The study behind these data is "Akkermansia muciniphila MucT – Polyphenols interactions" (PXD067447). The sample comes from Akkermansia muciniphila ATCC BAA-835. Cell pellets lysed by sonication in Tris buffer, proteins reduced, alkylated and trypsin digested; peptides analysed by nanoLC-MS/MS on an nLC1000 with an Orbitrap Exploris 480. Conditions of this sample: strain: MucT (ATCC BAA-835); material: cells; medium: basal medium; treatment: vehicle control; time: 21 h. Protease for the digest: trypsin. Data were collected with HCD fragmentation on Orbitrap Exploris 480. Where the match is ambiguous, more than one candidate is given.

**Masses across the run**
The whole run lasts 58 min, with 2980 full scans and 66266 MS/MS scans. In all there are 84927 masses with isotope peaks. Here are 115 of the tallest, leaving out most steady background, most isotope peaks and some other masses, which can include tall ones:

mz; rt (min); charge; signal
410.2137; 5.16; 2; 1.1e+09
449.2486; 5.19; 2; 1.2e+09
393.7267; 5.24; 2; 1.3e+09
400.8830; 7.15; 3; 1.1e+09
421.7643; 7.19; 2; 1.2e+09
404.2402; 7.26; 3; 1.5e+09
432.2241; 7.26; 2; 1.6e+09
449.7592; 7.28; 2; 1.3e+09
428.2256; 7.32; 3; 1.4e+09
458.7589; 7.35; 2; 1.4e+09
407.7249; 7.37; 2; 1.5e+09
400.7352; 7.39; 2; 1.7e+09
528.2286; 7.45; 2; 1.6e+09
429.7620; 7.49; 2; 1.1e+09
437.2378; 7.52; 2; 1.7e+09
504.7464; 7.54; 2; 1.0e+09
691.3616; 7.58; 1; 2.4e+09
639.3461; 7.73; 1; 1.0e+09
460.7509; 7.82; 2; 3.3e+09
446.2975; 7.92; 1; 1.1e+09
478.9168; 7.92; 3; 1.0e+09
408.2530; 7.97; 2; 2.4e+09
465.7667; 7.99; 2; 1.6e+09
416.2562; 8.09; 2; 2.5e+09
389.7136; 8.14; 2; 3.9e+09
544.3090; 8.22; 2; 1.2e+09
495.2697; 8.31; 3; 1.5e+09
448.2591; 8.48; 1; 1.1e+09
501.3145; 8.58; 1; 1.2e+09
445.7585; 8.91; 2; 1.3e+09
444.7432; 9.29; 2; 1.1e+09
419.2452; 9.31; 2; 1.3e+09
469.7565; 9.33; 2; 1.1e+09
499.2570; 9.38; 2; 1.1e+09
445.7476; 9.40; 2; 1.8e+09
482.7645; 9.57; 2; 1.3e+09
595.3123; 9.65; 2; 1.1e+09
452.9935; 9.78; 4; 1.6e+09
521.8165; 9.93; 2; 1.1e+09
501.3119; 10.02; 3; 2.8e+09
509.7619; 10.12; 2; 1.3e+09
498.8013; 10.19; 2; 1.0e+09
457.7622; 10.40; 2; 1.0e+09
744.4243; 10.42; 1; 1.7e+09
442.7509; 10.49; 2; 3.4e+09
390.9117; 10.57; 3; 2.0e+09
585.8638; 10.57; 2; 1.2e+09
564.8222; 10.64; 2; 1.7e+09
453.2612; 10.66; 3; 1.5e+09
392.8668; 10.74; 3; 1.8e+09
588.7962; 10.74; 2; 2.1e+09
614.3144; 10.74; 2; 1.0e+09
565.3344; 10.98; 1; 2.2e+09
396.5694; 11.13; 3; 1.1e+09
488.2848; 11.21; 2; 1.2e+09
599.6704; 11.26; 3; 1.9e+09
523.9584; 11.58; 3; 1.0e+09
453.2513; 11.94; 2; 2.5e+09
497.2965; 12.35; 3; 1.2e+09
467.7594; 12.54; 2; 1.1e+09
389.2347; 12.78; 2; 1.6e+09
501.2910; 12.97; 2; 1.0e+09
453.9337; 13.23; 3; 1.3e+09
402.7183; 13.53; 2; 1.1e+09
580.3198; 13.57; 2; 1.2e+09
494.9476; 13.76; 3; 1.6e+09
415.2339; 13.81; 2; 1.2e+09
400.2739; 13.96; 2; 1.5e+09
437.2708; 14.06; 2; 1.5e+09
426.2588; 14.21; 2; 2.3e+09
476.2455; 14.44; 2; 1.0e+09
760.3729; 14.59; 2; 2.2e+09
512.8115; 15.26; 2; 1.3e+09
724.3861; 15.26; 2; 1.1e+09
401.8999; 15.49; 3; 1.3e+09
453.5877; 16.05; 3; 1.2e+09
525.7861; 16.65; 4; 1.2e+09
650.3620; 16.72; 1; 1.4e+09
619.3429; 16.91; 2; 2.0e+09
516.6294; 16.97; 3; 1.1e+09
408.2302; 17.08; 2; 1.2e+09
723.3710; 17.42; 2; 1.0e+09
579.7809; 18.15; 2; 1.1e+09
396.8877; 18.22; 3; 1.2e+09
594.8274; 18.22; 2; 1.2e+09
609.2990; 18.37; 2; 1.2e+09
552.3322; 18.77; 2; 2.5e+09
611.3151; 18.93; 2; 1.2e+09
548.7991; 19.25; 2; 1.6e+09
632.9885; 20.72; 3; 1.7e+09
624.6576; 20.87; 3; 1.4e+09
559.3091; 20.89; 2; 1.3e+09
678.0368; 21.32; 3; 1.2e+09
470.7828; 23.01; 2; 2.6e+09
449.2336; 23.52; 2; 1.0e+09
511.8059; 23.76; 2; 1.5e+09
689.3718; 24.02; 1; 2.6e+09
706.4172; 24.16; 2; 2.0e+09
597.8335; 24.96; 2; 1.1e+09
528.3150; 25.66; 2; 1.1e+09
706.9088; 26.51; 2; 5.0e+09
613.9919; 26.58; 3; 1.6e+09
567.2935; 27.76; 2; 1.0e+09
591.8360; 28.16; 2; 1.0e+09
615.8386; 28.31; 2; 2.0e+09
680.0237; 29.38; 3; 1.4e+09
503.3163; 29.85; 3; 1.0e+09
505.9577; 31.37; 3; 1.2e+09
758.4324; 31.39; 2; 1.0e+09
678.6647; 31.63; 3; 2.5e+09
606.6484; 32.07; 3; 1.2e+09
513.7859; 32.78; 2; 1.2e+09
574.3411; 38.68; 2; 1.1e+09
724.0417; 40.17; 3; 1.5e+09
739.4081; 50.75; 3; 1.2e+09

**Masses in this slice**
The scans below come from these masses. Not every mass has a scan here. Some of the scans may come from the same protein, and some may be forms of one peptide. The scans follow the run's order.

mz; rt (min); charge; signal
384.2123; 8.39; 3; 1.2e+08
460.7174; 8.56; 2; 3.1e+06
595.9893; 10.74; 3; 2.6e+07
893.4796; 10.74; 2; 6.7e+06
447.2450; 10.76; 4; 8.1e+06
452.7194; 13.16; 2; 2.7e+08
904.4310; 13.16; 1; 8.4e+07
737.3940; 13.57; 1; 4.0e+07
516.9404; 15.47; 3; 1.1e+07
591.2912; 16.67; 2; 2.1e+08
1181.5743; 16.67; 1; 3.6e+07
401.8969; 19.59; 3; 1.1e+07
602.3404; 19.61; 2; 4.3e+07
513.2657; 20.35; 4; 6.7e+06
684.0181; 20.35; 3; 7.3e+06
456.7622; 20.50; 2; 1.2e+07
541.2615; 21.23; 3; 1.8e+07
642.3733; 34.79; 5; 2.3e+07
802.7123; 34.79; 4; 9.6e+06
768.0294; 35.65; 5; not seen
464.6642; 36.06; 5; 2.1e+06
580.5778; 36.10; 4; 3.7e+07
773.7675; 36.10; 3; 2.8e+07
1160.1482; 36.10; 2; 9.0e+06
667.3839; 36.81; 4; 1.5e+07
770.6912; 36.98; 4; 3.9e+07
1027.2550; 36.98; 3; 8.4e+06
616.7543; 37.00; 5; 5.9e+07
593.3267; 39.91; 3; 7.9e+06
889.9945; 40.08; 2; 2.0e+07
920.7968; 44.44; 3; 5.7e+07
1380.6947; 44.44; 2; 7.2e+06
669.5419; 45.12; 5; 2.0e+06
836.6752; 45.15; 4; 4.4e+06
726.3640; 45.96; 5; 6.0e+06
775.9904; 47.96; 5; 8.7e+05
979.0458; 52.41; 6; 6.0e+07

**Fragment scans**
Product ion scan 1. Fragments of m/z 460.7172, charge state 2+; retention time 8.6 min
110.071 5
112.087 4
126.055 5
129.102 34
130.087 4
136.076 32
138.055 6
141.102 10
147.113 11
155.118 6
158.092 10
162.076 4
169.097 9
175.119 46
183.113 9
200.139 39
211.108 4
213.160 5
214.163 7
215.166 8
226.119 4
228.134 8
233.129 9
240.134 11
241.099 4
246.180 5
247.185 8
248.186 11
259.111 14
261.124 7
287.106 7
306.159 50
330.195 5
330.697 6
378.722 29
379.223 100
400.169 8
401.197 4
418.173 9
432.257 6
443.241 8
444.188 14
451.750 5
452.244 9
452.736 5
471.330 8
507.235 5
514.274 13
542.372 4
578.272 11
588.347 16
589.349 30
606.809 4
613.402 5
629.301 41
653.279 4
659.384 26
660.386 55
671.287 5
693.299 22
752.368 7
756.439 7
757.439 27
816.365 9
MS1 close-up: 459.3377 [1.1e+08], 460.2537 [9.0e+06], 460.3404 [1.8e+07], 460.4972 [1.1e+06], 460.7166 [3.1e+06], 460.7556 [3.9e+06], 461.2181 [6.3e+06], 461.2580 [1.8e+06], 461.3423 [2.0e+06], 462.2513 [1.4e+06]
Matches:
- NLDANAM[+15.9949]R (confidence 0.99)
From: Tetratricopeptide TPR_2 repeat protein (Amuc_0544, B2UP12)
Explained peaks: {"175.12": "y1", "507.24": "y4", "578.27": "y5", "693.30": "y6", "228.13": "b2", "158.09": "y1-NH3", "514.27": "y5-CH4SO", "629.30": "y6-CH4SO", "211.11": "b2-NH3", "200.14": "a2", "112.09": "imm. R-NH3"}
Likely co-fragmented peptide: YPAGVKER (2+, m/z 460.25): b2 261.12, y3 432.26, y5 588.35, y6 659.38, y7 756.44

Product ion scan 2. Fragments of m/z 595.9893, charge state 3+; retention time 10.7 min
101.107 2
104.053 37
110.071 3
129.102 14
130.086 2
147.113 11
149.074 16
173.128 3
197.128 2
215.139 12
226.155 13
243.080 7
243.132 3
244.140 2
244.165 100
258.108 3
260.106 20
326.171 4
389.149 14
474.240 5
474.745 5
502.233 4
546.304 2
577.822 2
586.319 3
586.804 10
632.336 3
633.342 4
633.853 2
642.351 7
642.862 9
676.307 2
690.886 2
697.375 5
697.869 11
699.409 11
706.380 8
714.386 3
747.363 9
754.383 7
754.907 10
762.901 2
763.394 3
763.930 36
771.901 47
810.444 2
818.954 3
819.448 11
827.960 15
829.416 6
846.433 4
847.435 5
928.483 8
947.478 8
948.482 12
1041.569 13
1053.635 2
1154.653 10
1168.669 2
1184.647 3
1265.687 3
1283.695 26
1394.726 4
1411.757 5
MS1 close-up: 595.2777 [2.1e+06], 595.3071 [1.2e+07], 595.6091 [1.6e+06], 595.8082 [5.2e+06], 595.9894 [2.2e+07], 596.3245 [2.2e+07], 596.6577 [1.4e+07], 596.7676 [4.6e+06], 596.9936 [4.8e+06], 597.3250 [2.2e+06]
Matches:
- MQEIIVREGKKDDPK (confidence 0.99)
From: Tetratricopeptide TPR_2 repeat protein (Amuc_0544, B2UP12)
Explained peaks: {"147.11": "y1", "244.17": "y2", "586.32": "y10^2+", "642.86": "y11^2+", "699.41": "y12^2+", "763.93": "y13^2+", "827.96": "y14^2+", "260.11": "b2", "389.15": "b3", "502.23": "b4", "714.39": "b6", "1184.65": "b10", "771.90": "b13^2+", "129.10": "y1-H2O", "130.09": "y1-NH3", "226.16": "y2-H2O", "818.95": "y14-H2O^2+", "819.45": "y14-NH3^2+", "243.08": "b2-NH3", "762.90": "b13-H2O^2+", "763.39": "b13-NH3^2+", "474.24": "a4", "215.14": "EI-CO internal", "243.13": "EI internal", "258.11": "QE internal", "101.11": "imm. K", "104.05": "imm. M"}

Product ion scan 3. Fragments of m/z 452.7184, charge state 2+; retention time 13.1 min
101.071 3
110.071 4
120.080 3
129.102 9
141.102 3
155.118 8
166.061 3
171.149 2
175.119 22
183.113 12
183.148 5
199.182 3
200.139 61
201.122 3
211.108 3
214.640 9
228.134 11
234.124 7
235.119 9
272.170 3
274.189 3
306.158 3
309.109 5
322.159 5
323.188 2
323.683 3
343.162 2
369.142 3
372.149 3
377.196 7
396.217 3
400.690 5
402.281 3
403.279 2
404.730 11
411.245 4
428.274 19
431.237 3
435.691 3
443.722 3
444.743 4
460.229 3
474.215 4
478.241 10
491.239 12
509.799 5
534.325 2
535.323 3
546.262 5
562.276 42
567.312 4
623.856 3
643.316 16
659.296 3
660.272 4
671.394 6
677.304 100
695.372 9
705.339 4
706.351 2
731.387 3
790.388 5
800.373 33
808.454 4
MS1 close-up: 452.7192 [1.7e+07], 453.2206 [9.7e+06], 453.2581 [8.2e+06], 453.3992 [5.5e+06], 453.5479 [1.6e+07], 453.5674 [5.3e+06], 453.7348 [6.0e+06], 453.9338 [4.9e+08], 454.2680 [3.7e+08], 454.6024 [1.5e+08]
Against scan 1, this peptide measures about 16.00 Da lighter. Shared peaks include scan 1's b2 and y1. Moved by the same mass: scan 1's y4 to 491.24, y5 to 562.28, y6 to 677.30.
Matches:
- NLDANAMR (confidence 0.99)
From: Tetratricopeptide TPR_2 repeat protein (Amuc_0544, B2UP12)
Explained peaks: {"175.12": "y1", "306.16": "y2", "377.20": "y3", "491.24": "y4", "562.28": "y5", "677.30": "y6", "790.39": "y7", "228.13": "b2", "343.16": "b3", "474.22": "y4-NH3", "659.30": "y6-H2O", "660.27": "y6-NH3", "211.11": "b2-NH3", "200.14": "a2", "372.15": "DANA internal"}

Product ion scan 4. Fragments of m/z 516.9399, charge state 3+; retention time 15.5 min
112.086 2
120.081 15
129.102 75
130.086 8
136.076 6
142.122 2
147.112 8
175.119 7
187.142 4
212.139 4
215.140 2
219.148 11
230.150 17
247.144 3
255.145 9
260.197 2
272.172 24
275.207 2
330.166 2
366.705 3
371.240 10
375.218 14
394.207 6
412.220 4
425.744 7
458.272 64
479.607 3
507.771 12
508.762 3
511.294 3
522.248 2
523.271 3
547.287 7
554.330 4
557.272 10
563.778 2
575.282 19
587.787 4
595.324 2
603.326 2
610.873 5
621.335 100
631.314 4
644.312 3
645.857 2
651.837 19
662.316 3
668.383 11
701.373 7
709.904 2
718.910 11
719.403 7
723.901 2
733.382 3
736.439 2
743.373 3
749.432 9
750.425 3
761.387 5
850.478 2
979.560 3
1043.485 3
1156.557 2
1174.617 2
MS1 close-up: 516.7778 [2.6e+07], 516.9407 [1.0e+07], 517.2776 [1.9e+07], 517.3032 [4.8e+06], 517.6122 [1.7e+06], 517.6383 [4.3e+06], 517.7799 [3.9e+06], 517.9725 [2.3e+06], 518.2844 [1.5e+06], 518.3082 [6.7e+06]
Matches:
- FVKEYRDSTYLK (confidence 0.99)
From: Tetratricopeptide TPR_2 repeat protein (Amuc_0544, B2UP12)
Explained peaks: {"147.11": "y1", "260.20": "y2", "523.27": "y8^2+", "587.79": "y9^2+", "651.84": "y10^2+", "701.37": "y11^2+", "247.14": "b2", "412.22": "b6^2+", "563.78": "b9^2+", "129.10": "y1-H2O", "130.09": "y1-NH3", "1156.56": "y9-H2O", "219.15": "a2", "112.09": "imm. R-NH3", "120.08": "imm. F", "136.08": "imm. Y"}

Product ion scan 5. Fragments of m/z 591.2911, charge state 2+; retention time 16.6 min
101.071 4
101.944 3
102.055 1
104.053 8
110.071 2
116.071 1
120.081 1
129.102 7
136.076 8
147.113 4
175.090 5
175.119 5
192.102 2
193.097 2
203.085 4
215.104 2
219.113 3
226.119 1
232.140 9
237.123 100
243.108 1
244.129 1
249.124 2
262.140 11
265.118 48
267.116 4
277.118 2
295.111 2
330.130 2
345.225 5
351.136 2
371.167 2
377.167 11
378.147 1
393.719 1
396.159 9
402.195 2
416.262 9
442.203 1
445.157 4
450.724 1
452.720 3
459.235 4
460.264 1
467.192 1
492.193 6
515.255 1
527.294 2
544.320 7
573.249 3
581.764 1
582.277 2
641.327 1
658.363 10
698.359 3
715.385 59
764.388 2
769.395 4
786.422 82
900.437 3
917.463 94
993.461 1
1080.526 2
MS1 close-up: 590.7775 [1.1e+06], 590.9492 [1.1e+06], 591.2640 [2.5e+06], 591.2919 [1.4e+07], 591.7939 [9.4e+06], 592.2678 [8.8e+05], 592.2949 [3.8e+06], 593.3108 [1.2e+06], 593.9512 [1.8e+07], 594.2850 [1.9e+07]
Matches:
- TYMAGNQALGR (confidence 0.99)
From: Tetratricopeptide TPR_2 repeat protein (Amuc_0544, B2UP12)
Explained peaks: {"175.12": "y1", "232.14": "y2", "345.23": "y3", "416.26": "y4", "544.32": "y5", "658.36": "y6", "715.39": "y7", "786.42": "y8", "917.46": "y9", "459.24": "y9^2+", "1080.53": "y10", "265.12": "b2", "396.16": "b3", "467.19": "b4", "527.29": "y5-NH3", "698.36": "y7-NH3", "769.40": "y8-NH3", "900.44": "y9-NH3", "450.72": "y9-NH3^2+", "378.15": "b3-H2O", "237.12": "a2", "175.09": "MA-CO internal", "203.09": "MA internal", "243.11": "NQ internal", "267.12": "YM-CO internal", "295.11": "YM internal", "371.17": "AGNQ internal", "101.07": "imm. Q", "104.05": "imm. M", "136.08": "imm. Y"}

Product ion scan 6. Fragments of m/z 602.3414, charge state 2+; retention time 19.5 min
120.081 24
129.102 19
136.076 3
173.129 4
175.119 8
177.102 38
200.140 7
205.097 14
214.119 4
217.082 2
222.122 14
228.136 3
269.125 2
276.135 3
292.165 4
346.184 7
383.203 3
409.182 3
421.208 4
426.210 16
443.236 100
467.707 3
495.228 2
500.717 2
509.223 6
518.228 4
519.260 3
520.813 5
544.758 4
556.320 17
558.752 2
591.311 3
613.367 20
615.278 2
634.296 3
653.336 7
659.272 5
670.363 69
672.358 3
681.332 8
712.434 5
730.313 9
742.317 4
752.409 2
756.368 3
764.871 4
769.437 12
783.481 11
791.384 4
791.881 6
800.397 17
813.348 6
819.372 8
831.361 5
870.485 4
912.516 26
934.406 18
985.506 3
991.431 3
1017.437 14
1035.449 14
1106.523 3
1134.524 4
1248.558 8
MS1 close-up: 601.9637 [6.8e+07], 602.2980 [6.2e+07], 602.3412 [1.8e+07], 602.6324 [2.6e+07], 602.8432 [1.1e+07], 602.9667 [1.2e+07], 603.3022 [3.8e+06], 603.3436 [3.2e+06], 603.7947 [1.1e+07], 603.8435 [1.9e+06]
Matches:
- YKEAVPVLER (confidence 0.99)
From: Tetratricopeptide TPR_2 repeat protein (Amuc_0544, B2UP12)
Explained peaks: {"175.12": "y1", "613.37": "y5", "712.43": "y6", "912.52": "y8", "520.81": "y9^2+", "292.17": "b2", "421.21": "b3", "591.31": "b5", "670.36": "b6-H2O", "136.08": "imm. Y"}
Likely co-fragmented peptide: GFASRDGQDTVNLPGNR (3+, m/z 601.96): b2 205.10, b3 276.14, y3 346.18, y4 443.24, y5 556.32, b6 634.30, y7 769.44, b8 819.37, y8 870.49, b9 934.41, y9 985.51, b10 1035.45, b11 1134.52, b12 1248.56

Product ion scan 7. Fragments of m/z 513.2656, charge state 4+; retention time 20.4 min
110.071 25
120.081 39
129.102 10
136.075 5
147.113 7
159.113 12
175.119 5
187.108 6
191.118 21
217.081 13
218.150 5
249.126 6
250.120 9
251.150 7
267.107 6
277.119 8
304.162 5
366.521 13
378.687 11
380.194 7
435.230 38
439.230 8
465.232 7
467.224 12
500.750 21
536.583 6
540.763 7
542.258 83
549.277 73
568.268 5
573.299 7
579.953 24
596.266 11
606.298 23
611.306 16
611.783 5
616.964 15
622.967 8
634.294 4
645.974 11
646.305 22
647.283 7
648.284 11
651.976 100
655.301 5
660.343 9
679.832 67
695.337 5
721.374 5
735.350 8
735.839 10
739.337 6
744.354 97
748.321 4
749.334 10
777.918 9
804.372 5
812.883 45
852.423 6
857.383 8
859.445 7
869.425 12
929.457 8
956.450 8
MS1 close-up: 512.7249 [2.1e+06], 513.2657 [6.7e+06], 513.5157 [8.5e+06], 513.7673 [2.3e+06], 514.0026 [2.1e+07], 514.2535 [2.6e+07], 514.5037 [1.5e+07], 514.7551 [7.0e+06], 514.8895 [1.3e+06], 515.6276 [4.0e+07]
Matches:
- AFNYLNRKNPGDEELAAK (confidence 0.90)
From: Tetratricopeptide TPR_2 repeat protein (Amuc_0544, B2UP12)
Explained peaks: {"147.11": "y1", "218.15": "y2", "929.46": "y9", "465.23": "y9^2+", "721.37": "y13^2+", "777.92": "y14^2+", "859.45": "y15^2+", "573.30": "y15^3+", "611.31": "y16^3+", "660.34": "y17^3+", "129.10": "y1-H2O", "191.12": "a2", "120.08": "imm. F", "136.08": "imm. Y"}

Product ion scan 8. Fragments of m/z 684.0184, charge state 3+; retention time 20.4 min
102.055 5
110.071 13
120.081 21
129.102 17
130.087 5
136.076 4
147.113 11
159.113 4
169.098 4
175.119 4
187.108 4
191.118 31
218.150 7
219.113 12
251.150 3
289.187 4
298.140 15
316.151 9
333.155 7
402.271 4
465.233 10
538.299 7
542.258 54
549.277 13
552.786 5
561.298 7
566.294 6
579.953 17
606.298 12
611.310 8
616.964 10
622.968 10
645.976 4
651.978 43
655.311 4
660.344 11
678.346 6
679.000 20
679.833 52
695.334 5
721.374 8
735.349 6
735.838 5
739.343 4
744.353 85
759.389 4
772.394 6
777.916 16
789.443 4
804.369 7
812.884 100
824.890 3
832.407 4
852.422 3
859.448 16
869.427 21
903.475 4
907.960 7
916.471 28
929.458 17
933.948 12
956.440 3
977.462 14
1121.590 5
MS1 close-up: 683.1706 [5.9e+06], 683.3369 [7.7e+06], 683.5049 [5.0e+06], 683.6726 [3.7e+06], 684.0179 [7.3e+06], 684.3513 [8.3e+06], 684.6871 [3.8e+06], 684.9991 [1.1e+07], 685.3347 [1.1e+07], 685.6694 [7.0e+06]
Same neutral mass as scan 7, at another charge and at about the same time. The peaks in common include that scan's y1, y2, y9, y9^2+, y13^2+, y14^2+ and y15^2+.
Matches:
- AFNYLNRKNPGDEELAAK (confidence 0.99)
From: Tetratricopeptide TPR_2 repeat protein (Amuc_0544, B2UP12)
Explained peaks: {"147.11": "y1", "218.15": "y2", "289.19": "y3", "402.27": "y4", "832.41": "y8", "929.46": "y9", "465.23": "y9^2+", "721.37": "y13^2+", "777.92": "y14^2+", "859.45": "y15^2+", "916.47": "y16^2+", "219.11": "b2", "333.16": "b3", "1121.59": "b9", "561.30": "b9^2+", "824.89": "b14^2+", "129.10": "y1-H2O", "130.09": "y1-NH3", "552.79": "b9-NH3^2+", "191.12": "a2", "678.35": "precursor-NH3^3+", "102.06": "imm. E", "120.08": "imm. F", "136.08": "imm. Y"}

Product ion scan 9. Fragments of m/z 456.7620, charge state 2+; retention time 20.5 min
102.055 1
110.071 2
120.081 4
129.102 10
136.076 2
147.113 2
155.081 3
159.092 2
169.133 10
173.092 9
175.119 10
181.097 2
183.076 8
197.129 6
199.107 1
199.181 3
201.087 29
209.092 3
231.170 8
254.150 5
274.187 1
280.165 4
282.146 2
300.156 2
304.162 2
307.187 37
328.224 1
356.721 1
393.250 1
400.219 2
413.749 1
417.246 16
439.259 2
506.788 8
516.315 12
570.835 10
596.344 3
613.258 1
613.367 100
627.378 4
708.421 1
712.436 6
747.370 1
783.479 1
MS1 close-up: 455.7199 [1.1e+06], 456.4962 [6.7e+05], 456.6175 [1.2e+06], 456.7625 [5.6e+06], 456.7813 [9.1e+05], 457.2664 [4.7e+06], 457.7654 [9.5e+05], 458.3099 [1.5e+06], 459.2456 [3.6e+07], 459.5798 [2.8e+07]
Against scan 6, this peptide measures about 291.16 Da lighter. Recurring here: that scan's y1, y5 and y6. Shifted by that mass: that scan's b5 to 300.16 (b3 here).
Matches:
- EAVPVLER (confidence 0.99)
From: Tetratricopeptide TPR_2 repeat protein (Amuc_0544, B2UP12)
Explained peaks: {"175.12": "y1", "304.16": "y2", "417.25": "y3", "516.32": "y4", "613.37": "y5", "307.19": "y5^2+", "712.44": "y6", "356.72": "y6^2+", "783.48": "y7", "201.09": "b2", "300.16": "b3", "400.22": "y3-NH3", "596.34": "y5-NH3", "183.08": "b2-H2O", "282.15": "b3-H2O", "102.06": "a1", "173.09": "a2", "169.13": "VP-CO internal", "197.13": "VP internal"}

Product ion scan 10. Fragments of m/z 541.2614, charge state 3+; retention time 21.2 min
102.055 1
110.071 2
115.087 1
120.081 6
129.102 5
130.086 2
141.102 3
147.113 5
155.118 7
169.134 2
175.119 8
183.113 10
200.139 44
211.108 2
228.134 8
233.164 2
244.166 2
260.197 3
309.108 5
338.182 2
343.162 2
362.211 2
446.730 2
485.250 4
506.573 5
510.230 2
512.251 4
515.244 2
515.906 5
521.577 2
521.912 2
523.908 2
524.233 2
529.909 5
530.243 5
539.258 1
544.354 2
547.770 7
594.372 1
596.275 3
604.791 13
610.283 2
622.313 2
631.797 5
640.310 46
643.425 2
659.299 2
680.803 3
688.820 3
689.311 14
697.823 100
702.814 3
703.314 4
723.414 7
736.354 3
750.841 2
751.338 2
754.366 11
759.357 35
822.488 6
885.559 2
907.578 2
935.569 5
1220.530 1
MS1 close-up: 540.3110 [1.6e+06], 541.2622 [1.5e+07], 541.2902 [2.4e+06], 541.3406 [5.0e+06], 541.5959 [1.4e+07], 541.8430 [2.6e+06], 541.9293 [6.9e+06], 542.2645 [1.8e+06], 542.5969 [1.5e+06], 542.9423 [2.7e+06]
Relative to scan 3, the neutral mass is about 717.34 Da heavier. The peaks in common include that scan's b2, b3 and y1.
Matches:
- NLDANAMRNHFYR (confidence 0.99)
From: Tetratricopeptide TPR_2 repeat protein (Amuc_0544, B2UP12)
Explained peaks: {"175.12": "y1", "338.18": "y2", "485.25": "y3", "622.31": "y4", "736.35": "y5", "446.73": "y6^2+", "512.25": "y7^2+", "547.77": "y8^2+", "604.79": "y9^2+", "640.31": "y10^2+", "697.82": "y11^2+", "754.37": "y12^2+", "228.13": "b2", "343.16": "b3", "539.26": "y8-NH3^2+", "596.28": "y9-NH3^2+", "631.80": "y10-NH3^2+", "688.82": "y11-H2O^2+", "689.31": "y11-NH3^2+", "211.11": "b2-NH3", "510.23": "b5-H2O", "200.14": "a2", "110.07": "imm. H", "120.08": "imm. F"}

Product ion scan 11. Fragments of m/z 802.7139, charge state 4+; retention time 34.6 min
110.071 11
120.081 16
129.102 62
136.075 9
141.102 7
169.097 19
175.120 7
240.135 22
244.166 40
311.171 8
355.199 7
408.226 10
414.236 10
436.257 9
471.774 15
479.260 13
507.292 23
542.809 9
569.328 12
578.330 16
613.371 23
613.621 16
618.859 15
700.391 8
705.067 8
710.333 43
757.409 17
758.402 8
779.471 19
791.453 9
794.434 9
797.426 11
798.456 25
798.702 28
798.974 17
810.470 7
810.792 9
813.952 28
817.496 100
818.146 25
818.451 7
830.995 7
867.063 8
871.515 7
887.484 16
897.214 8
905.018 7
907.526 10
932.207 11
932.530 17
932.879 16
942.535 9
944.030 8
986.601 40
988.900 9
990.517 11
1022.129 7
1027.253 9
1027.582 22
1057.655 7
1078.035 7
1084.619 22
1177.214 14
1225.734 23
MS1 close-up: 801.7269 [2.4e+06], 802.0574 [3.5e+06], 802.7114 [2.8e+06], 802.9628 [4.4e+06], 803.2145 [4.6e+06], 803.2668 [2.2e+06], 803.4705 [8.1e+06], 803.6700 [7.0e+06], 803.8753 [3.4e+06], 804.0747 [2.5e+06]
Matches:
- KLGDKRPAAEAVYNLFINATKKPLPVEPK (confidence 0.90)
From: Tetratricopeptide TPR_2 repeat protein (Amuc_0544, B2UP12)
Explained peaks: {"244.17": "y2", "569.33": "y5", "779.47": "y7", "932.21": "y25^3+", "1027.25": "y28^3+", "414.24": "b4", "618.86": "b12^2+", "700.39": "b13^2+", "757.41": "b14^2+", "813.95": "b15^2+", "887.48": "b16^2+", "944.03": "b17^2+", "810.47": "b22^3+", "988.90": "b27^3+", "129.10": "y1-H2O", "355.20": "y3-H2O", "141.10": "b3-H2O^2+", "1027.58": "b19-H2O^2+", "798.46": "precursor-NH3^4+", "240.14": "PAA internal", "120.08": "imm. F", "136.08": "imm. Y", "798.70": "precursor-NH3^4+ M+1"}

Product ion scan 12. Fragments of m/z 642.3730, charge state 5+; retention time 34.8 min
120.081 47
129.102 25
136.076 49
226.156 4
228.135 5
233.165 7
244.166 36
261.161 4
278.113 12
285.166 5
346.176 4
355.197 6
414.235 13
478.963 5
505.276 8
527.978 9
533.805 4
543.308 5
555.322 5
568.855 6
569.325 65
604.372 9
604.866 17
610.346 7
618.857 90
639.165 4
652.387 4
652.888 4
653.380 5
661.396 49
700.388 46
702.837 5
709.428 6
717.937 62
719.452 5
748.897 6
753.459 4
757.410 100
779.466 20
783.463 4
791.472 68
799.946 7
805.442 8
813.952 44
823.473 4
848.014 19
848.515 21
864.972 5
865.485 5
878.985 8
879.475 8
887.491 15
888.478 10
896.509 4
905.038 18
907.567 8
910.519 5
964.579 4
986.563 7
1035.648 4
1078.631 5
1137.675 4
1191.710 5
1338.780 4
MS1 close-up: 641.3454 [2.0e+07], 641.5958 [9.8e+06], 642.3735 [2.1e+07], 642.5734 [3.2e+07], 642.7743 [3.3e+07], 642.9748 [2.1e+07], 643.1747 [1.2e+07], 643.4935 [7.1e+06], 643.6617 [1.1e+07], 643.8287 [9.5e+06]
The same neutral mass as scan 11, at another charge and at about the same time. The peaks in common include scan 11's b12^2+, b13^2+, b14^2+, b15^2+, b16^2+, y2, y5 and y7.
Matches:
- KLGDKRPAAEAVYNLFINATKKPLPVEPK (confidence 0.99)
From: Tetratricopeptide TPR_2 repeat protein (Amuc_0544, B2UP12)
Explained peaks: {"244.17": "y2", "569.33": "y5", "285.17": "y5^2+", "779.47": "y7", "907.57": "y8", "1035.65": "y9", "568.86": "y10^2+", "604.37": "y11^2+", "661.40": "y12^2+", "717.94": "y13^2+", "478.96": "y13^3+", "791.47": "y14^2+", "848.01": "y15^2+", "905.04": "y16^2+", "986.56": "y17^2+", "414.24": "b4", "533.81": "b10^2+", "618.86": "b12^2+", "700.39": "b13^2+", "757.41": "b14^2+", "505.28": "b14^3+", "813.95": "b15^2+", "887.49": "b16^2+", "129.10": "y1-H2O", "226.16": "y2-H2O", "355.20": "y3-H2O", "652.39": "y12-H2O^2+", "652.89": "y12-NH3^2+", "709.43": "y13-NH3^2+", "848.52": "b8-H2O", "610.35": "b12-NH3^2+", "748.90": "b14-NH3^2+", "805.44": "b15-NH3^2+", "228.14": "NL internal", "233.17": "LF-CO internal", "261.16": "LF internal", "278.11": "YN internal", "120.08": "imm. F", "136.08": "imm. Y"}

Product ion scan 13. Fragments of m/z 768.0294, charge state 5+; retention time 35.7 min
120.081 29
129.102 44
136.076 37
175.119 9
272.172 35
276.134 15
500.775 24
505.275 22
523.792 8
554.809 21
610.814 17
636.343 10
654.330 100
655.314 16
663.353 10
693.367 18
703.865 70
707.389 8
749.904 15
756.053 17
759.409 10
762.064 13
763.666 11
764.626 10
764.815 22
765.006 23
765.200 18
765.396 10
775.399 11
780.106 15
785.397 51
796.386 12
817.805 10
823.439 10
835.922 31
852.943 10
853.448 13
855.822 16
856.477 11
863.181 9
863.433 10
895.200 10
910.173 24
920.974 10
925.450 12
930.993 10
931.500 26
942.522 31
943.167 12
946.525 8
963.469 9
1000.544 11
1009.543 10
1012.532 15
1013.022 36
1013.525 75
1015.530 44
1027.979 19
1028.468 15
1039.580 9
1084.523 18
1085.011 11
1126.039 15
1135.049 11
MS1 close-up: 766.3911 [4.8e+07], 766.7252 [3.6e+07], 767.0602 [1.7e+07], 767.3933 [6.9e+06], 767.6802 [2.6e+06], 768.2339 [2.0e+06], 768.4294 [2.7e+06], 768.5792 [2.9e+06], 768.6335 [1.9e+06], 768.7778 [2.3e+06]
Matches:
- LGDKRPAAEAVYNLFINATKKPLPVEPKEAVETAR (confidence 0.90)
From: Tetratricopeptide TPR_2 repeat protein (Amuc_0544, B2UP12)
Explained peaks: {"175.12": "y1", "775.40": "y7", "1000.54": "y9", "500.78": "y9^2+", "663.35": "y12^2+", "1039.58": "y19^2+", "780.11": "y21^3+", "817.81": "y22^3+", "855.82": "y23^3+", "910.17": "y24^3+", "1009.54": "b10", "505.28": "b10^2+", "554.81": "b11^2+", "636.34": "b12^2+", "693.37": "b13^2+", "749.90": "b14^2+", "823.44": "b15^2+", "764.63": "precursor-NH3^5+", "120.08": "imm. F", "136.08": "imm. Y"}

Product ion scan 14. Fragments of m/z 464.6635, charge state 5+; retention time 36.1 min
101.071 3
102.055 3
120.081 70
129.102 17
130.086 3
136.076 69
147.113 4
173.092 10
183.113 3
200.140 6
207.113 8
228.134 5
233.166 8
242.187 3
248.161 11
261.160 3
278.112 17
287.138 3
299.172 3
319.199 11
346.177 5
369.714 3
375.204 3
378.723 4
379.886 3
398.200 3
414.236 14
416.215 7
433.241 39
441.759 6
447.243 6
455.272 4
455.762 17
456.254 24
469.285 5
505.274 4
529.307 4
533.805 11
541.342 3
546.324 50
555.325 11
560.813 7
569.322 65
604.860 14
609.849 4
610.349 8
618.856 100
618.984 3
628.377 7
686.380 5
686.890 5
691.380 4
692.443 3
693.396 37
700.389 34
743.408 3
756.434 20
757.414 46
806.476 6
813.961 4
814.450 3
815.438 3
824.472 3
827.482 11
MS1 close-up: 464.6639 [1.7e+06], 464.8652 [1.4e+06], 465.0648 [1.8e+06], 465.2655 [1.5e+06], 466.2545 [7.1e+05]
Against scan 11, this peptide measures about 888.55 Da lighter. Recurring here: that scan's b4, b12^2+, b13^2+, b14^2+ and b15^2+.
Matches:
- KLGDKRPAAEAVYNLFINATK (confidence 0.99)
From: Tetratricopeptide TPR_2 repeat protein (Amuc_0544, B2UP12)
Explained peaks: {"147.11": "y1", "248.16": "y2", "319.20": "y3", "433.24": "y4", "546.32": "y5", "693.40": "y6", "806.48": "y7", "242.19": "b2", "414.24": "b4", "469.29": "b9^2+", "533.81": "b10^2+", "569.32": "b11^2+", "379.89": "b11^3+", "618.86": "b12^2+", "700.39": "b13^2+", "757.41": "b14^2+", "505.27": "b14^3+", "813.96": "b15^2+", "691.38": "b19^3+", "129.10": "y1-H2O", "130.09": "y1-NH3", "416.22": "y4-NH3", "529.31": "y5-NH3", "560.81": "b11-NH3^2+", "609.85": "b12-H2O^2+", "610.35": "b12-NH3^2+", "173.09": "AT internal", "200.14": "NL-CO internal", "228.13": "NL internal", "233.17": "LF-CO internal", "261.16": "LF internal", "278.11": "YN internal", "287.14": "NAT internal", "299.17": "INA internal", "375.20": "NLF internal", "102.06": "imm. E", "120.08": "imm. F", "136.08": "imm. Y"}

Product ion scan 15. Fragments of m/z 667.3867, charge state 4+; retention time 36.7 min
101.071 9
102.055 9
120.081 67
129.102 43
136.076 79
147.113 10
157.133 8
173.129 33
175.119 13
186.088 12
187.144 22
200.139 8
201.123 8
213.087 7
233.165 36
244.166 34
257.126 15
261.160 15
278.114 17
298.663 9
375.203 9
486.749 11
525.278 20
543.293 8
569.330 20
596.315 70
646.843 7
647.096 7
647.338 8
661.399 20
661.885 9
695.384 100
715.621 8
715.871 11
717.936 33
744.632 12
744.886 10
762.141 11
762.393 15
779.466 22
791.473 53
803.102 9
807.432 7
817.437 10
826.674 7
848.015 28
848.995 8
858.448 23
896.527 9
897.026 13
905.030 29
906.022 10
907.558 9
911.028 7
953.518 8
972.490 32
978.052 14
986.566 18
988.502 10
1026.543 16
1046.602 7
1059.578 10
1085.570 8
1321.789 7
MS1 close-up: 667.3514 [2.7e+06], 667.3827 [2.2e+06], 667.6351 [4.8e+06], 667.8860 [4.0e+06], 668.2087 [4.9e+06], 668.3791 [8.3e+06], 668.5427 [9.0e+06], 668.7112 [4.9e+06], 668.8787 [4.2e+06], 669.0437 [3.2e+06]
Against scan 11, this peptide measures about 541.31 Da lighter. Shared peaks include scan 11's y2, y5 and y7. Moved by the same mass, divided by the ion's charge: that scan's b14^2+ to 486.75 (b9^2+ here), b15^2+ to 543.29 (b10^2+ here).
Matches:
- RPAAEAVYNLFINATKKPLPVEPK (confidence 0.90)
From: Tetratricopeptide TPR_2 repeat protein (Amuc_0544, B2UP12)
Explained peaks: {"147.11": "y1", "244.17": "y2", "569.33": "y5", "779.47": "y7", "907.56": "y8", "1321.79": "y12", "661.40": "y12^2+", "717.94": "y13^2+", "791.47": "y14^2+", "848.02": "y15^2+", "905.03": "y16^2+", "986.57": "y17^2+", "525.28": "b5", "596.32": "b6", "298.66": "b6^2+", "695.38": "b7", "858.45": "b8", "972.49": "b9", "486.75": "b9^2+", "1085.57": "b10", "543.29": "b10^2+", "129.10": "y1-H2O", "896.53": "y16-NH3^2+", "978.05": "y17-NH3^2+", "807.43": "b15-H2O^2+", "186.09": "NA internal", "233.17": "LF-CO internal", "261.16": "LF internal", "278.11": "YN internal", "375.20": "NLF internal", "102.06": "imm. E", "120.08": "imm. F", "136.08": "imm. Y", "897.03": "y16-NH3^2+ M+1"}

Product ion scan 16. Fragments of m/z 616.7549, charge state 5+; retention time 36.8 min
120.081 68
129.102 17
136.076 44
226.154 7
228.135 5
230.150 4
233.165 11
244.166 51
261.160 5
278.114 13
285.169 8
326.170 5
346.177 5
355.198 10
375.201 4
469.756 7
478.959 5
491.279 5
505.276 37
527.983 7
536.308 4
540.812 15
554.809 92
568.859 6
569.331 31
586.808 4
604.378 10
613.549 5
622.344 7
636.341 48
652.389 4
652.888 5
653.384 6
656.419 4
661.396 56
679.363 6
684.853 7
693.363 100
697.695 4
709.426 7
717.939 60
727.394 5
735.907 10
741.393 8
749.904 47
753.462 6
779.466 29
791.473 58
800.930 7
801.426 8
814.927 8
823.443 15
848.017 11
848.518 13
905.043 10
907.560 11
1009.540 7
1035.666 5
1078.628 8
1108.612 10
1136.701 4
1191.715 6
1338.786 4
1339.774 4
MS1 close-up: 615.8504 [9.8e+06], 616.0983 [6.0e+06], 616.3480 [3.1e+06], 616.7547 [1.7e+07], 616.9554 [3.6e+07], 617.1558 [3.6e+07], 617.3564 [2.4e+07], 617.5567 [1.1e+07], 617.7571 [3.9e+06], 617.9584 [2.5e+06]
Relative to scan 11, this peptide measures about 128.09 Da lighter. The peaks in common include that scan's y2, y5 and y7. Shifted by that mass, divided by the ion's charge: scan 11's b12^2+ to 554.81 (b11^2+ here), b13^2+ to 636.34 (b12^2+ here), b14^2+ to 693.36 (b13^2+ here), b15^2+ to 749.90 (b14^2+ here), b16^2+ to 823.44 (b15^2+ here).
Matches:
- LGDKRPAAEAVYNLFINATKKPLPVEPK (confidence 0.99)
From: Tetratricopeptide TPR_2 repeat protein (Amuc_0544, B2UP12)
Explained peaks: {"244.17": "y2", "569.33": "y5", "285.17": "y5^2+", "779.47": "y7", "907.56": "y8", "1035.67": "y9", "1136.70": "y10", "568.86": "y10^2+", "604.38": "y11^2+", "661.40": "y12^2+", "717.94": "y13^2+", "478.96": "y13^3+", "791.47": "y14^2+", "527.98": "y14^3+", "848.02": "y15^2+", "905.04": "y16^2+", "469.76": "b9^2+", "1009.54": "b10", "505.28": "b10^2+", "1108.61": "b11", "554.81": "b11^2+", "636.34": "b12^2+", "693.36": "b13^2+", "749.90": "b14^2+", "823.44": "b15^2+", "129.10": "y1-H2O", "226.15": "y2-H2O", "355.20": "y3-H2O", "652.39": "y12-H2O^2+", "652.89": "y12-NH3^2+", "709.43": "y13-NH3^2+", "684.85": "b13-NH3^2+", "741.39": "b14-NH3^2+", "814.93": "b15-NH3^2+", "228.14": "NL internal", "230.15": "TK internal", "233.17": "LF-CO internal", "261.16": "LF internal", "278.11": "YN internal", "326.17": "PVE internal", "375.20": "NLF internal", "536.31": "PLPVE internal", "120.08": "imm. F", "136.08": "imm. Y", "653.38": "y12-NH3^2+ M+1", "848.52": "y15^2+ M+1"}

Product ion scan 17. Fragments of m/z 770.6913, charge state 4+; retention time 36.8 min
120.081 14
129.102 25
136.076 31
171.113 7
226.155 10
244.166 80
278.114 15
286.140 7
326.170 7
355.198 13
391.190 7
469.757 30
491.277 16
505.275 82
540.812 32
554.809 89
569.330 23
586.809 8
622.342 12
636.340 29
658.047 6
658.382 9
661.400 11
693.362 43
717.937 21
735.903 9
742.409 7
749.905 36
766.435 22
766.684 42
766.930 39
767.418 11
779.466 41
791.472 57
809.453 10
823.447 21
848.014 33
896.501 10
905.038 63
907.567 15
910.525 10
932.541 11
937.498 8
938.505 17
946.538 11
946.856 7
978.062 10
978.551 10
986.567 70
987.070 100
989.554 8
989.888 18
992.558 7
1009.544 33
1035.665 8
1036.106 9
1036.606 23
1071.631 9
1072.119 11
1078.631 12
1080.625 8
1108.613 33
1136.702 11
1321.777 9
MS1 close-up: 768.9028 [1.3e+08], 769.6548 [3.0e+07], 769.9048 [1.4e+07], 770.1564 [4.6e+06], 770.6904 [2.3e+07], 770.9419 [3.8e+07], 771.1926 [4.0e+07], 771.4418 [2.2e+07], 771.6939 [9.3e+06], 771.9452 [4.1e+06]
Same neutral mass as scan 16, at another charge and at about the same time. Recurring here: scan 16's y8, y9, y10, y12^2+, y13^2+, y14^2+, y15^2+ and y16^2+.
Matches:
- LGDKRPAAEAVYNLFINATKKPLPVEPK (confidence 0.99)
From: Tetratricopeptide TPR_2 repeat protein (Amuc_0544, B2UP12)
Explained peaks: {"244.17": "y2", "569.33": "y5", "779.47": "y7", "907.57": "y8", "1035.67": "y9", "1136.70": "y10", "1321.78": "y12", "661.40": "y12^2+", "717.94": "y13^2+", "791.47": "y14^2+", "848.01": "y15^2+", "905.04": "y16^2+", "986.57": "y17^2+", "658.05": "y17^3+", "1036.11": "y18^2+", "989.55": "y27^3+", "171.11": "b2", "286.14": "b3", "938.51": "b9", "469.76": "b9^2+", "1009.54": "b10", "505.28": "b10^2+", "1108.61": "b11", "554.81": "b11^2+", "636.34": "b12^2+", "693.36": "b13^2+", "749.91": "b14^2+", "978.55": "b27^3+", "129.10": "y1-H2O", "226.16": "y2-H2O", "355.20": "y3-H2O", "978.06": "y17-NH3^2+", "766.44": "precursor-NH3^4+", "278.11": "YN internal", "326.17": "PVE internal", "120.08": "imm. F", "136.08": "imm. Y", "658.38": "y17^3+ M+1", "766.68": "precursor-NH3^4+ M+1", "766.93": "precursor-NH3^4+ M+2", "987.07": "y17^2+ M+1", "989.89": "y27^3+ M+1"}

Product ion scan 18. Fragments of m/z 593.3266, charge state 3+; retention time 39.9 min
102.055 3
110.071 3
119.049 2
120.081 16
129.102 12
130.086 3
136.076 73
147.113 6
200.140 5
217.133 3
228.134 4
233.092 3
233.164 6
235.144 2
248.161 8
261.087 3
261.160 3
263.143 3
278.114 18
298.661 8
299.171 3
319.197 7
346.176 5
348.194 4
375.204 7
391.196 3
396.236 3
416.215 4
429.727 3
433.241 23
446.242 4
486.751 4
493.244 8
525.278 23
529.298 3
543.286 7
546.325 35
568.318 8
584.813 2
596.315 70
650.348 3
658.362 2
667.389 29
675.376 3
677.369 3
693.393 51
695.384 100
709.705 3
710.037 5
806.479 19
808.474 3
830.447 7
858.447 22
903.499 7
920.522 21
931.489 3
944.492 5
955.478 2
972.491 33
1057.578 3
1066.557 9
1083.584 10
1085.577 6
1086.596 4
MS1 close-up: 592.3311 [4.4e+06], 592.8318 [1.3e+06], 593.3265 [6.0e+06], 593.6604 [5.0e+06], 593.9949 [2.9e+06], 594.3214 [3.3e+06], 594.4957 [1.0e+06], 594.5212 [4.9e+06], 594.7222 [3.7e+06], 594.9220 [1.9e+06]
Relative to scan 14, this peptide measures about 541.32 Da lighter. The peaks in common include scan 14's y1, y2, y3, y4, y5, y6 and y7. Moved by the same mass, divided by the ion's charge: scan 14's b10^2+ to 263.14 (b5^2+ here), b11^2+ to 298.66 (b6^2+ here), b12^2+ to 348.19 (b7^2+ here), b13^2+ to 429.73 (b8^2+ here), b14^2+ to 486.75 (b9^2+ here).
Matches:
- RPAAEAVYNLFINATK (confidence 0.99)
From: Tetratricopeptide TPR_2 repeat protein (Amuc_0544, B2UP12)
Explained peaks: {"147.11": "y1", "248.16": "y2", "319.20": "y3", "433.24": "y4", "546.33": "y5", "693.39": "y6", "806.48": "y7", "920.52": "y8", "1083.58": "y9", "396.24": "b4", "525.28": "b5", "263.14": "b5^2+", "596.32": "b6", "298.66": "b6^2+", "695.38": "b7", "348.19": "b7^2+", "858.45": "b8", "429.73": "b8^2+", "972.49": "b9", "486.75": "b9^2+", "1085.58": "b10", "543.29": "b10^2+", "129.10": "y1-H2O", "130.09": "y1-NH3", "416.22": "y4-NH3", "529.30": "y5-NH3", "675.38": "y6-H2O", "903.50": "y8-NH3", "1066.56": "y9-NH3", "677.37": "b7-H2O", "568.32": "a6", "667.39": "a7", "830.45": "a8", "944.49": "a9", "1057.58": "a10", "200.14": "NL-CO internal", "228.13": "NL internal", "233.16": "LF-CO internal", "261.16": "LF internal", "278.11": "YN internal", "299.17": "INA internal", "375.20": "NLF internal", "391.20": "YNL internal", "446.24": "FINA internal", "102.06": "imm. E", "120.08": "imm. F", "136.08": "imm. Y"}

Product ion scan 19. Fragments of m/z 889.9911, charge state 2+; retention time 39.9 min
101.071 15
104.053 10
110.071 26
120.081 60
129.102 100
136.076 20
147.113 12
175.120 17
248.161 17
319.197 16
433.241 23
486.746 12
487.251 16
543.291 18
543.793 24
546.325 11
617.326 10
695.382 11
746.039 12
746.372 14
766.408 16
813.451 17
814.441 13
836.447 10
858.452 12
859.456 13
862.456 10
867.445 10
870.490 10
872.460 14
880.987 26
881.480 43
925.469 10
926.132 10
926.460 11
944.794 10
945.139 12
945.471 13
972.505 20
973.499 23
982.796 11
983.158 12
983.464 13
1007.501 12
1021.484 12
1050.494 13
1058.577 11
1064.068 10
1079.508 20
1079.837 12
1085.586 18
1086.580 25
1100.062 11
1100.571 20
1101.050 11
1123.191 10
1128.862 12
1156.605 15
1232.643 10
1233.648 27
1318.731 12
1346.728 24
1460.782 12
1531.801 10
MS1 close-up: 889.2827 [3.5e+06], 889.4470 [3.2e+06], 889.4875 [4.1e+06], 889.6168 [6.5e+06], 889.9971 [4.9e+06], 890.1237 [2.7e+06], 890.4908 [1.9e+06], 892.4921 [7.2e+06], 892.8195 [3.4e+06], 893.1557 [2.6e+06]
Matches:
- RPAAEAVYNLFINATK selected as M+1 (confidence 0.99)
From: Tetratricopeptide TPR_2 repeat protein (Amuc_0544, B2UP12)
Explained peaks: {"147.11": "y1", "248.16": "y2", "319.20": "y3", "433.24": "y4", "546.33": "y5", "695.38": "b7", "858.45": "b8", "486.75": "b9^2+", "1085.59": "b10", "543.29": "b10^2+", "1232.64": "b11", "129.10": "y1-H2O", "120.08": "imm. F", "136.08": "imm. Y", "487.25": "b9^2+ M+1", "543.79": "b10^2+ M+1", "859.46": "b8 M+1", "1086.58": "b10 M+1", "1233.65": "b11 M+1"}

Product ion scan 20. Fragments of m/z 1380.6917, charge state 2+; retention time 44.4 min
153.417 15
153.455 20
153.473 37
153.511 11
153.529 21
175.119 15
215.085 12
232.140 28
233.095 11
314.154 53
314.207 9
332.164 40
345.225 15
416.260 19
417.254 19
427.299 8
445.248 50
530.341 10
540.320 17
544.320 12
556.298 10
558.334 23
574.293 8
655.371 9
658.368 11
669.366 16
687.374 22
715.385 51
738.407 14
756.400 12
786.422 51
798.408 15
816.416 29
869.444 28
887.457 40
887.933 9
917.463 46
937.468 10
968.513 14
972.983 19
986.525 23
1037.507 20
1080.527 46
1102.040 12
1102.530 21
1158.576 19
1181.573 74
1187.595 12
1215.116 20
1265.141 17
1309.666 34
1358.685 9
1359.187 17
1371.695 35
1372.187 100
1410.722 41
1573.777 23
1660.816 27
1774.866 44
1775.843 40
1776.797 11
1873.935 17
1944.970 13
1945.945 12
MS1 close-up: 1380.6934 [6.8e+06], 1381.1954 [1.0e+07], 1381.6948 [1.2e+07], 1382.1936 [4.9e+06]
Relative to scan 5, the neutral mass is about 1578.80 Da heavier. Recurring here: that scan's y3, y4, y5, y6, y7, y8, y9 and y10.
Matches:
- MTVLLEEAVNSYTKTYMAGNQALGR (confidence 0.99)
From: Tetratricopeptide TPR_2 repeat protein (Amuc_0544, B2UP12)
Explained peaks: {"175.12": "y1", "232.14": "y2", "345.23": "y3", "416.26": "y4", "544.32": "y5", "658.37": "y6", "715.39": "y7", "786.42": "y8", "917.46": "y9", "1080.53": "y10", "1181.57": "y11", "1309.67": "y12", "1410.72": "y13", "1573.78": "y14", "1660.82": "y15", "1774.87": "y16", "887.93": "y16^2+", "1873.94": "y17", "937.47": "y17^2+", "1944.97": "y18", "972.98": "y18^2+", "1037.51": "y19^2+", "1158.58": "y21^2+", "1215.12": "y22^2+", "233.10": "b2", "332.16": "b3", "445.25": "b4", "558.33": "b5", "687.37": "b6", "816.42": "b7", "887.46": "b8", "986.53": "b9", "1187.60": "b11", "215.09": "b2-H2O", "314.15": "b3-H2O", "540.32": "b5-H2O", "669.37": "b6-H2O", "798.41": "b7-H2O", "869.44": "b8-H2O", "968.51": "b9-H2O", "417.25": "a4", "530.34": "a5", "1371.70": "precursor-H2O^2+", "1372.19": "precursor-NH3^2+", "314.21": "TVL internal"}

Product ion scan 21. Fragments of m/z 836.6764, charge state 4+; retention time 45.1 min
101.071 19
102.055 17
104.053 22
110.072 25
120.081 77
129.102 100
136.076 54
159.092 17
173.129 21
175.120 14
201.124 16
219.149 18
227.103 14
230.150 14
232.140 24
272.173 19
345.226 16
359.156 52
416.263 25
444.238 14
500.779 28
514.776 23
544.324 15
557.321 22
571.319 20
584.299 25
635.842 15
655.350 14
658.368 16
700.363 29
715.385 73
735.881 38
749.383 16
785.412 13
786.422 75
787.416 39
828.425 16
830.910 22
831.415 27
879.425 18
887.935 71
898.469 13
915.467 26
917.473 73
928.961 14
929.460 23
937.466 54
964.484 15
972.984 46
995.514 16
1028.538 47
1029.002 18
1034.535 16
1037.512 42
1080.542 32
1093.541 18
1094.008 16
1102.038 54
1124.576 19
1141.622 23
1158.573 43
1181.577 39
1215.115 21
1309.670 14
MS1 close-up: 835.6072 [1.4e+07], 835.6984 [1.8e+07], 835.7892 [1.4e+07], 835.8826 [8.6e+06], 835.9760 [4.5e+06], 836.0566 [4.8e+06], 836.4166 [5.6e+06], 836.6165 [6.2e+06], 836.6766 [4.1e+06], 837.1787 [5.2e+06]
Relative to scan 20, this peptide measures about 583.31 Da heavier. Recurring here: that scan's y11, y12, y16^2+, y17^2+, y18^2+, y19^2+, y21^2+ and y22^2+. Shifted by that mass: scan 20's b3 to 915.47 (b8 here), b4 to 1028.54 (b9 here), b5 to 1141.62 (b10 here).
Matches:
- KDDPKMTVLLEEAVNSYTKTYMAGNQALGR (confidence 0.99)
From: Tetratricopeptide TPR_2 repeat protein (Amuc_0544, B2UP12)
Explained peaks: {"175.12": "y1", "232.14": "y2", "345.23": "y3", "416.26": "y4", "544.32": "y5", "658.37": "y6", "715.39": "y7", "786.42": "y8", "917.47": "y9", "1080.54": "y10", "1181.58": "y11", "1309.67": "y12", "830.91": "y15^2+", "887.94": "y16^2+", "937.47": "y17^2+", "972.98": "y18^2+", "1037.51": "y19^2+", "1102.04": "y20^2+", "1158.57": "y21^2+", "1215.12": "y22^2+", "359.16": "b3", "584.30": "b5", "915.47": "b8", "1028.54": "b9", "514.78": "b9^2+", "1141.62": "b10", "571.32": "b10^2+", "635.84": "b11^2+", "700.36": "b12^2+", "735.88": "b13^2+", "785.41": "b14^2+", "879.43": "y16-NH3^2+", "928.96": "y17-NH3^2+", "964.48": "y18-NH3^2+", "1029.00": "y19-NH3^2+", "227.10": "b2-NH3", "173.13": "TV-CO internal", "201.12": "TV internal", "230.15": "TK internal", "101.07": "imm. Q", "102.06": "imm. E", "104.05": "imm. M", "136.08": "imm. Y", "831.42": "y15^2+ M+1", "929.46": "y17-NH3^2+ M+1"}

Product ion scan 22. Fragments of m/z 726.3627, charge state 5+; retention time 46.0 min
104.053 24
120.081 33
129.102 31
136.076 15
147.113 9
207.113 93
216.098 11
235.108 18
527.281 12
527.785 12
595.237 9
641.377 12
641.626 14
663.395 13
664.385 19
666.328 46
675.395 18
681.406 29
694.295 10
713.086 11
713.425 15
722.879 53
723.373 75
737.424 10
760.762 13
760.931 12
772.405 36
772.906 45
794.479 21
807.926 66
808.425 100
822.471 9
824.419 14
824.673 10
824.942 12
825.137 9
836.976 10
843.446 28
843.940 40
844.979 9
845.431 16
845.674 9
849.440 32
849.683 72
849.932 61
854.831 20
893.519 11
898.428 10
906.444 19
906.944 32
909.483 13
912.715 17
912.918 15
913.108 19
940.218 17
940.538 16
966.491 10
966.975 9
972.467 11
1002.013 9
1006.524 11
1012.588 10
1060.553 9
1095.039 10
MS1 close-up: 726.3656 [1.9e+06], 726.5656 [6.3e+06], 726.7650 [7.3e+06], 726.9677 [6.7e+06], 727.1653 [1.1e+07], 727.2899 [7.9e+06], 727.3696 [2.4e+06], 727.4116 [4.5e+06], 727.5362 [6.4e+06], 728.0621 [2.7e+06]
Matches:
- SFTNYIARFPDKGEANMAAVLYDRAFNYLNR (confidence 0.90)
From: Tetratricopeptide TPR_2 repeat protein (Amuc_0544, B2UP12)
Explained peaks: {"527.28": "y8^2+", "666.33": "y10^2+", "722.88": "y11^2+", "772.41": "y12^2+", "807.93": "y13^2+", "843.45": "y14^2+", "235.11": "b2", "906.44": "b16^2+", "207.11": "a2", "104.05": "imm. M", "120.08": "imm. F", "136.08": "imm. Y", "527.79": "y8^2+ M+1", "772.91": "y12^2+ M+1", "808.43": "y13^2+ M+1", "843.94": "y14^2+ M+1", "906.94": "b16^2+ M+1"}

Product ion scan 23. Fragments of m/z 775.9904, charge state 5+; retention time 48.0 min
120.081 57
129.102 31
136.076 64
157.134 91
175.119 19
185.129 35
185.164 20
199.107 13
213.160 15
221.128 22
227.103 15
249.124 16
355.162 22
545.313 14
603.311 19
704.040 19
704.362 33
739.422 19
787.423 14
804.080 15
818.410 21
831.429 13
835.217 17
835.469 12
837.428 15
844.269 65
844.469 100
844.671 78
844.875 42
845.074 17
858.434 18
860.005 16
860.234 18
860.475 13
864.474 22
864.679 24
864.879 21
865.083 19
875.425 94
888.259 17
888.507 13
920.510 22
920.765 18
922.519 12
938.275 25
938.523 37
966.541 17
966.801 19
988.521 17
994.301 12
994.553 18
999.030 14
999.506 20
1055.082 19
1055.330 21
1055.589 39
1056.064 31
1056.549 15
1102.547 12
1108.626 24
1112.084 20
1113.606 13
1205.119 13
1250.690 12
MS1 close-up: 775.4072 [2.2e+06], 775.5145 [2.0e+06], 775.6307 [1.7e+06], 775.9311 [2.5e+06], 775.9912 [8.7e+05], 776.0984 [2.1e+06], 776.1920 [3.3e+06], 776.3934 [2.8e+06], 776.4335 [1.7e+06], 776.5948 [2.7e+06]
Matches:
- FVKEYRDSTYLKTAMYLLGETYTNLGNTDEAIR (confidence 0.90)
From: Tetratricopeptide TPR_2 repeat protein (Amuc_0544, B2UP12)
Explained peaks: {"175.12": "y1", "603.31": "y5", "704.36": "y6", "818.41": "y7", "875.43": "y8", "988.52": "y9", "1102.55": "y10", "704.04": "b17^3+", "1112.08": "b18^2+", "1205.12": "b20^2+", "837.43": "b21^3+", "120.08": "imm. F", "136.08": "imm. Y"}

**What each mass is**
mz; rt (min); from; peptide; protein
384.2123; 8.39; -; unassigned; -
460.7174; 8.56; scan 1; NLDANAM[+15.9949]R; Tetratricopeptide TPR_2 repeat protein (B2UP12)
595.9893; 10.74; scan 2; MQEIIVREGKKDDPK; Tetratricopeptide TPR_2 repeat protein (B2UP12)
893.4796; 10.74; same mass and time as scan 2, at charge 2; MQEIIVREGKKDDPK; Tetratricopeptide TPR_2 repeat protein (B2UP12)
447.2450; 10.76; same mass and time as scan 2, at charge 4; MQEIIVREGKKDDPK; Tetratricopeptide TPR_2 repeat protein (B2UP12)
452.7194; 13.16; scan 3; NLDANAMR; Tetratricopeptide TPR_2 repeat protein (B2UP12)
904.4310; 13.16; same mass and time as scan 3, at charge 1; NLDANAMR; Tetratricopeptide TPR_2 repeat protein (B2UP12)
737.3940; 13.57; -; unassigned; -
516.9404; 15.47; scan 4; FVKEYRDSTYLK; Tetratricopeptide TPR_2 repeat protein (B2UP12)
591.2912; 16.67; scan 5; TYMAGNQALGR; Tetratricopeptide TPR_2 repeat protein (B2UP12)
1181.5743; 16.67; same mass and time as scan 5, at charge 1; TYMAGNQALGR; Tetratricopeptide TPR_2 repeat protein (B2UP12)
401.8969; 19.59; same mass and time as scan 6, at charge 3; YKEAVPVLER; Tetratricopeptide TPR_2 repeat protein (B2UP12)
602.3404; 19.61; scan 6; YKEAVPVLER; Tetratricopeptide TPR_2 repeat protein (B2UP12)
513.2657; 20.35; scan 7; AFNYLNRKNPGDEELAAK; Tetratricopeptide TPR_2 repeat protein (B2UP12)
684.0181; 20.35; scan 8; AFNYLNRKNPGDEELAAK; Tetratricopeptide TPR_2 repeat protein (B2UP12)
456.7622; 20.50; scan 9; EAVPVLER; Tetratricopeptide TPR_2 repeat protein (B2UP12)
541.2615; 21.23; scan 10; NLDANAMRNHFYR; Tetratricopeptide TPR_2 repeat protein (B2UP12)
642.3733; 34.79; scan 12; KLGDKRPAAEAVYNLFINATKKPLPVEPK; Tetratricopeptide TPR_2 repeat protein (B2UP12)
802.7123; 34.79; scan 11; KLGDKRPAAEAVYNLFINATKKPLPVEPK; Tetratricopeptide TPR_2 repeat protein (B2UP12)
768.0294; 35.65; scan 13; LGDKRPAAEAVYNLFINATKKPLPVEPKEAVETAR; Tetratricopeptide TPR_2 repeat protein (B2UP12)
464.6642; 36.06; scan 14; KLGDKRPAAEAVYNLFINATK; Tetratricopeptide TPR_2 repeat protein (B2UP12)
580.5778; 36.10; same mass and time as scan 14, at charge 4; KLGDKRPAAEAVYNLFINATK; Tetratricopeptide TPR_2 repeat protein (B2UP12)
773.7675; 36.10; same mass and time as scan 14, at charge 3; KLGDKRPAAEAVYNLFINATK; Tetratricopeptide TPR_2 repeat protein (B2UP12)
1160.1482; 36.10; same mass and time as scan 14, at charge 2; KLGDKRPAAEAVYNLFINATK; Tetratricopeptide TPR_2 repeat protein (B2UP12)
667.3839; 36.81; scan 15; RPAAEAVYNLFINATKKPLPVEPK; Tetratricopeptide TPR_2 repeat protein (B2UP12)
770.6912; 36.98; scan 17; LGDKRPAAEAVYNLFINATKKPLPVEPK; Tetratricopeptide TPR_2 repeat protein (B2UP12)
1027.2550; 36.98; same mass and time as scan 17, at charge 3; LGDKRPAAEAVYNLFINATKKPLPVEPK; Tetratricopeptide TPR_2 repeat protein (B2UP12)
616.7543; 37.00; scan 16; LGDKRPAAEAVYNLFINATKKPLPVEPK; Tetratricopeptide TPR_2 repeat protein (B2UP12)
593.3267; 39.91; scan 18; RPAAEAVYNLFINATK; Tetratricopeptide TPR_2 repeat protein (B2UP12)
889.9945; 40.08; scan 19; RPAAEAVYNLFINATK selected as M+1; Tetratricopeptide TPR_2 repeat protein (B2UP12)
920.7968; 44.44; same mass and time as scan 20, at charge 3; MTVLLEEAVNSYTKTYMAGNQALGR; Tetratricopeptide TPR_2 repeat protein (B2UP12)
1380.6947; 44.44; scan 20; MTVLLEEAVNSYTKTYMAGNQALGR; Tetratricopeptide TPR_2 repeat protein (B2UP12)
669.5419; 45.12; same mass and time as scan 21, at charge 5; KDDPKMTVLLEEAVNSYTKTYMAGNQALGR; Tetratricopeptide TPR_2 repeat protein (B2UP12)
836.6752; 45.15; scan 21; KDDPKMTVLLEEAVNSYTKTYMAGNQALGR; Tetratricopeptide TPR_2 repeat protein (B2UP12)
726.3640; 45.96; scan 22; SFTNYIARFPDKGEANMAAVLYDRAFNYLNR; Tetratricopeptide TPR_2 repeat protein (B2UP12)
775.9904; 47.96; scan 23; FVKEYRDSTYLKTAMYLLGETYTNLGNTDEAIR; Tetratricopeptide TPR_2 repeat protein (B2UP12)
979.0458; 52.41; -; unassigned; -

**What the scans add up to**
- Scans 1, 2, 3, 4, 5, 6, 7, 8, 9, 10, 11, 12, 13, 14, 15, 16, 17, 18, 19, 20, 21, 22 and 23: 18 peptides of Tetratricopeptide TPR_2 repeat protein (Amuc_0544, B2UP12). These scans cover residues 475-559, 608-643 and 694-746 of its 1077 residues.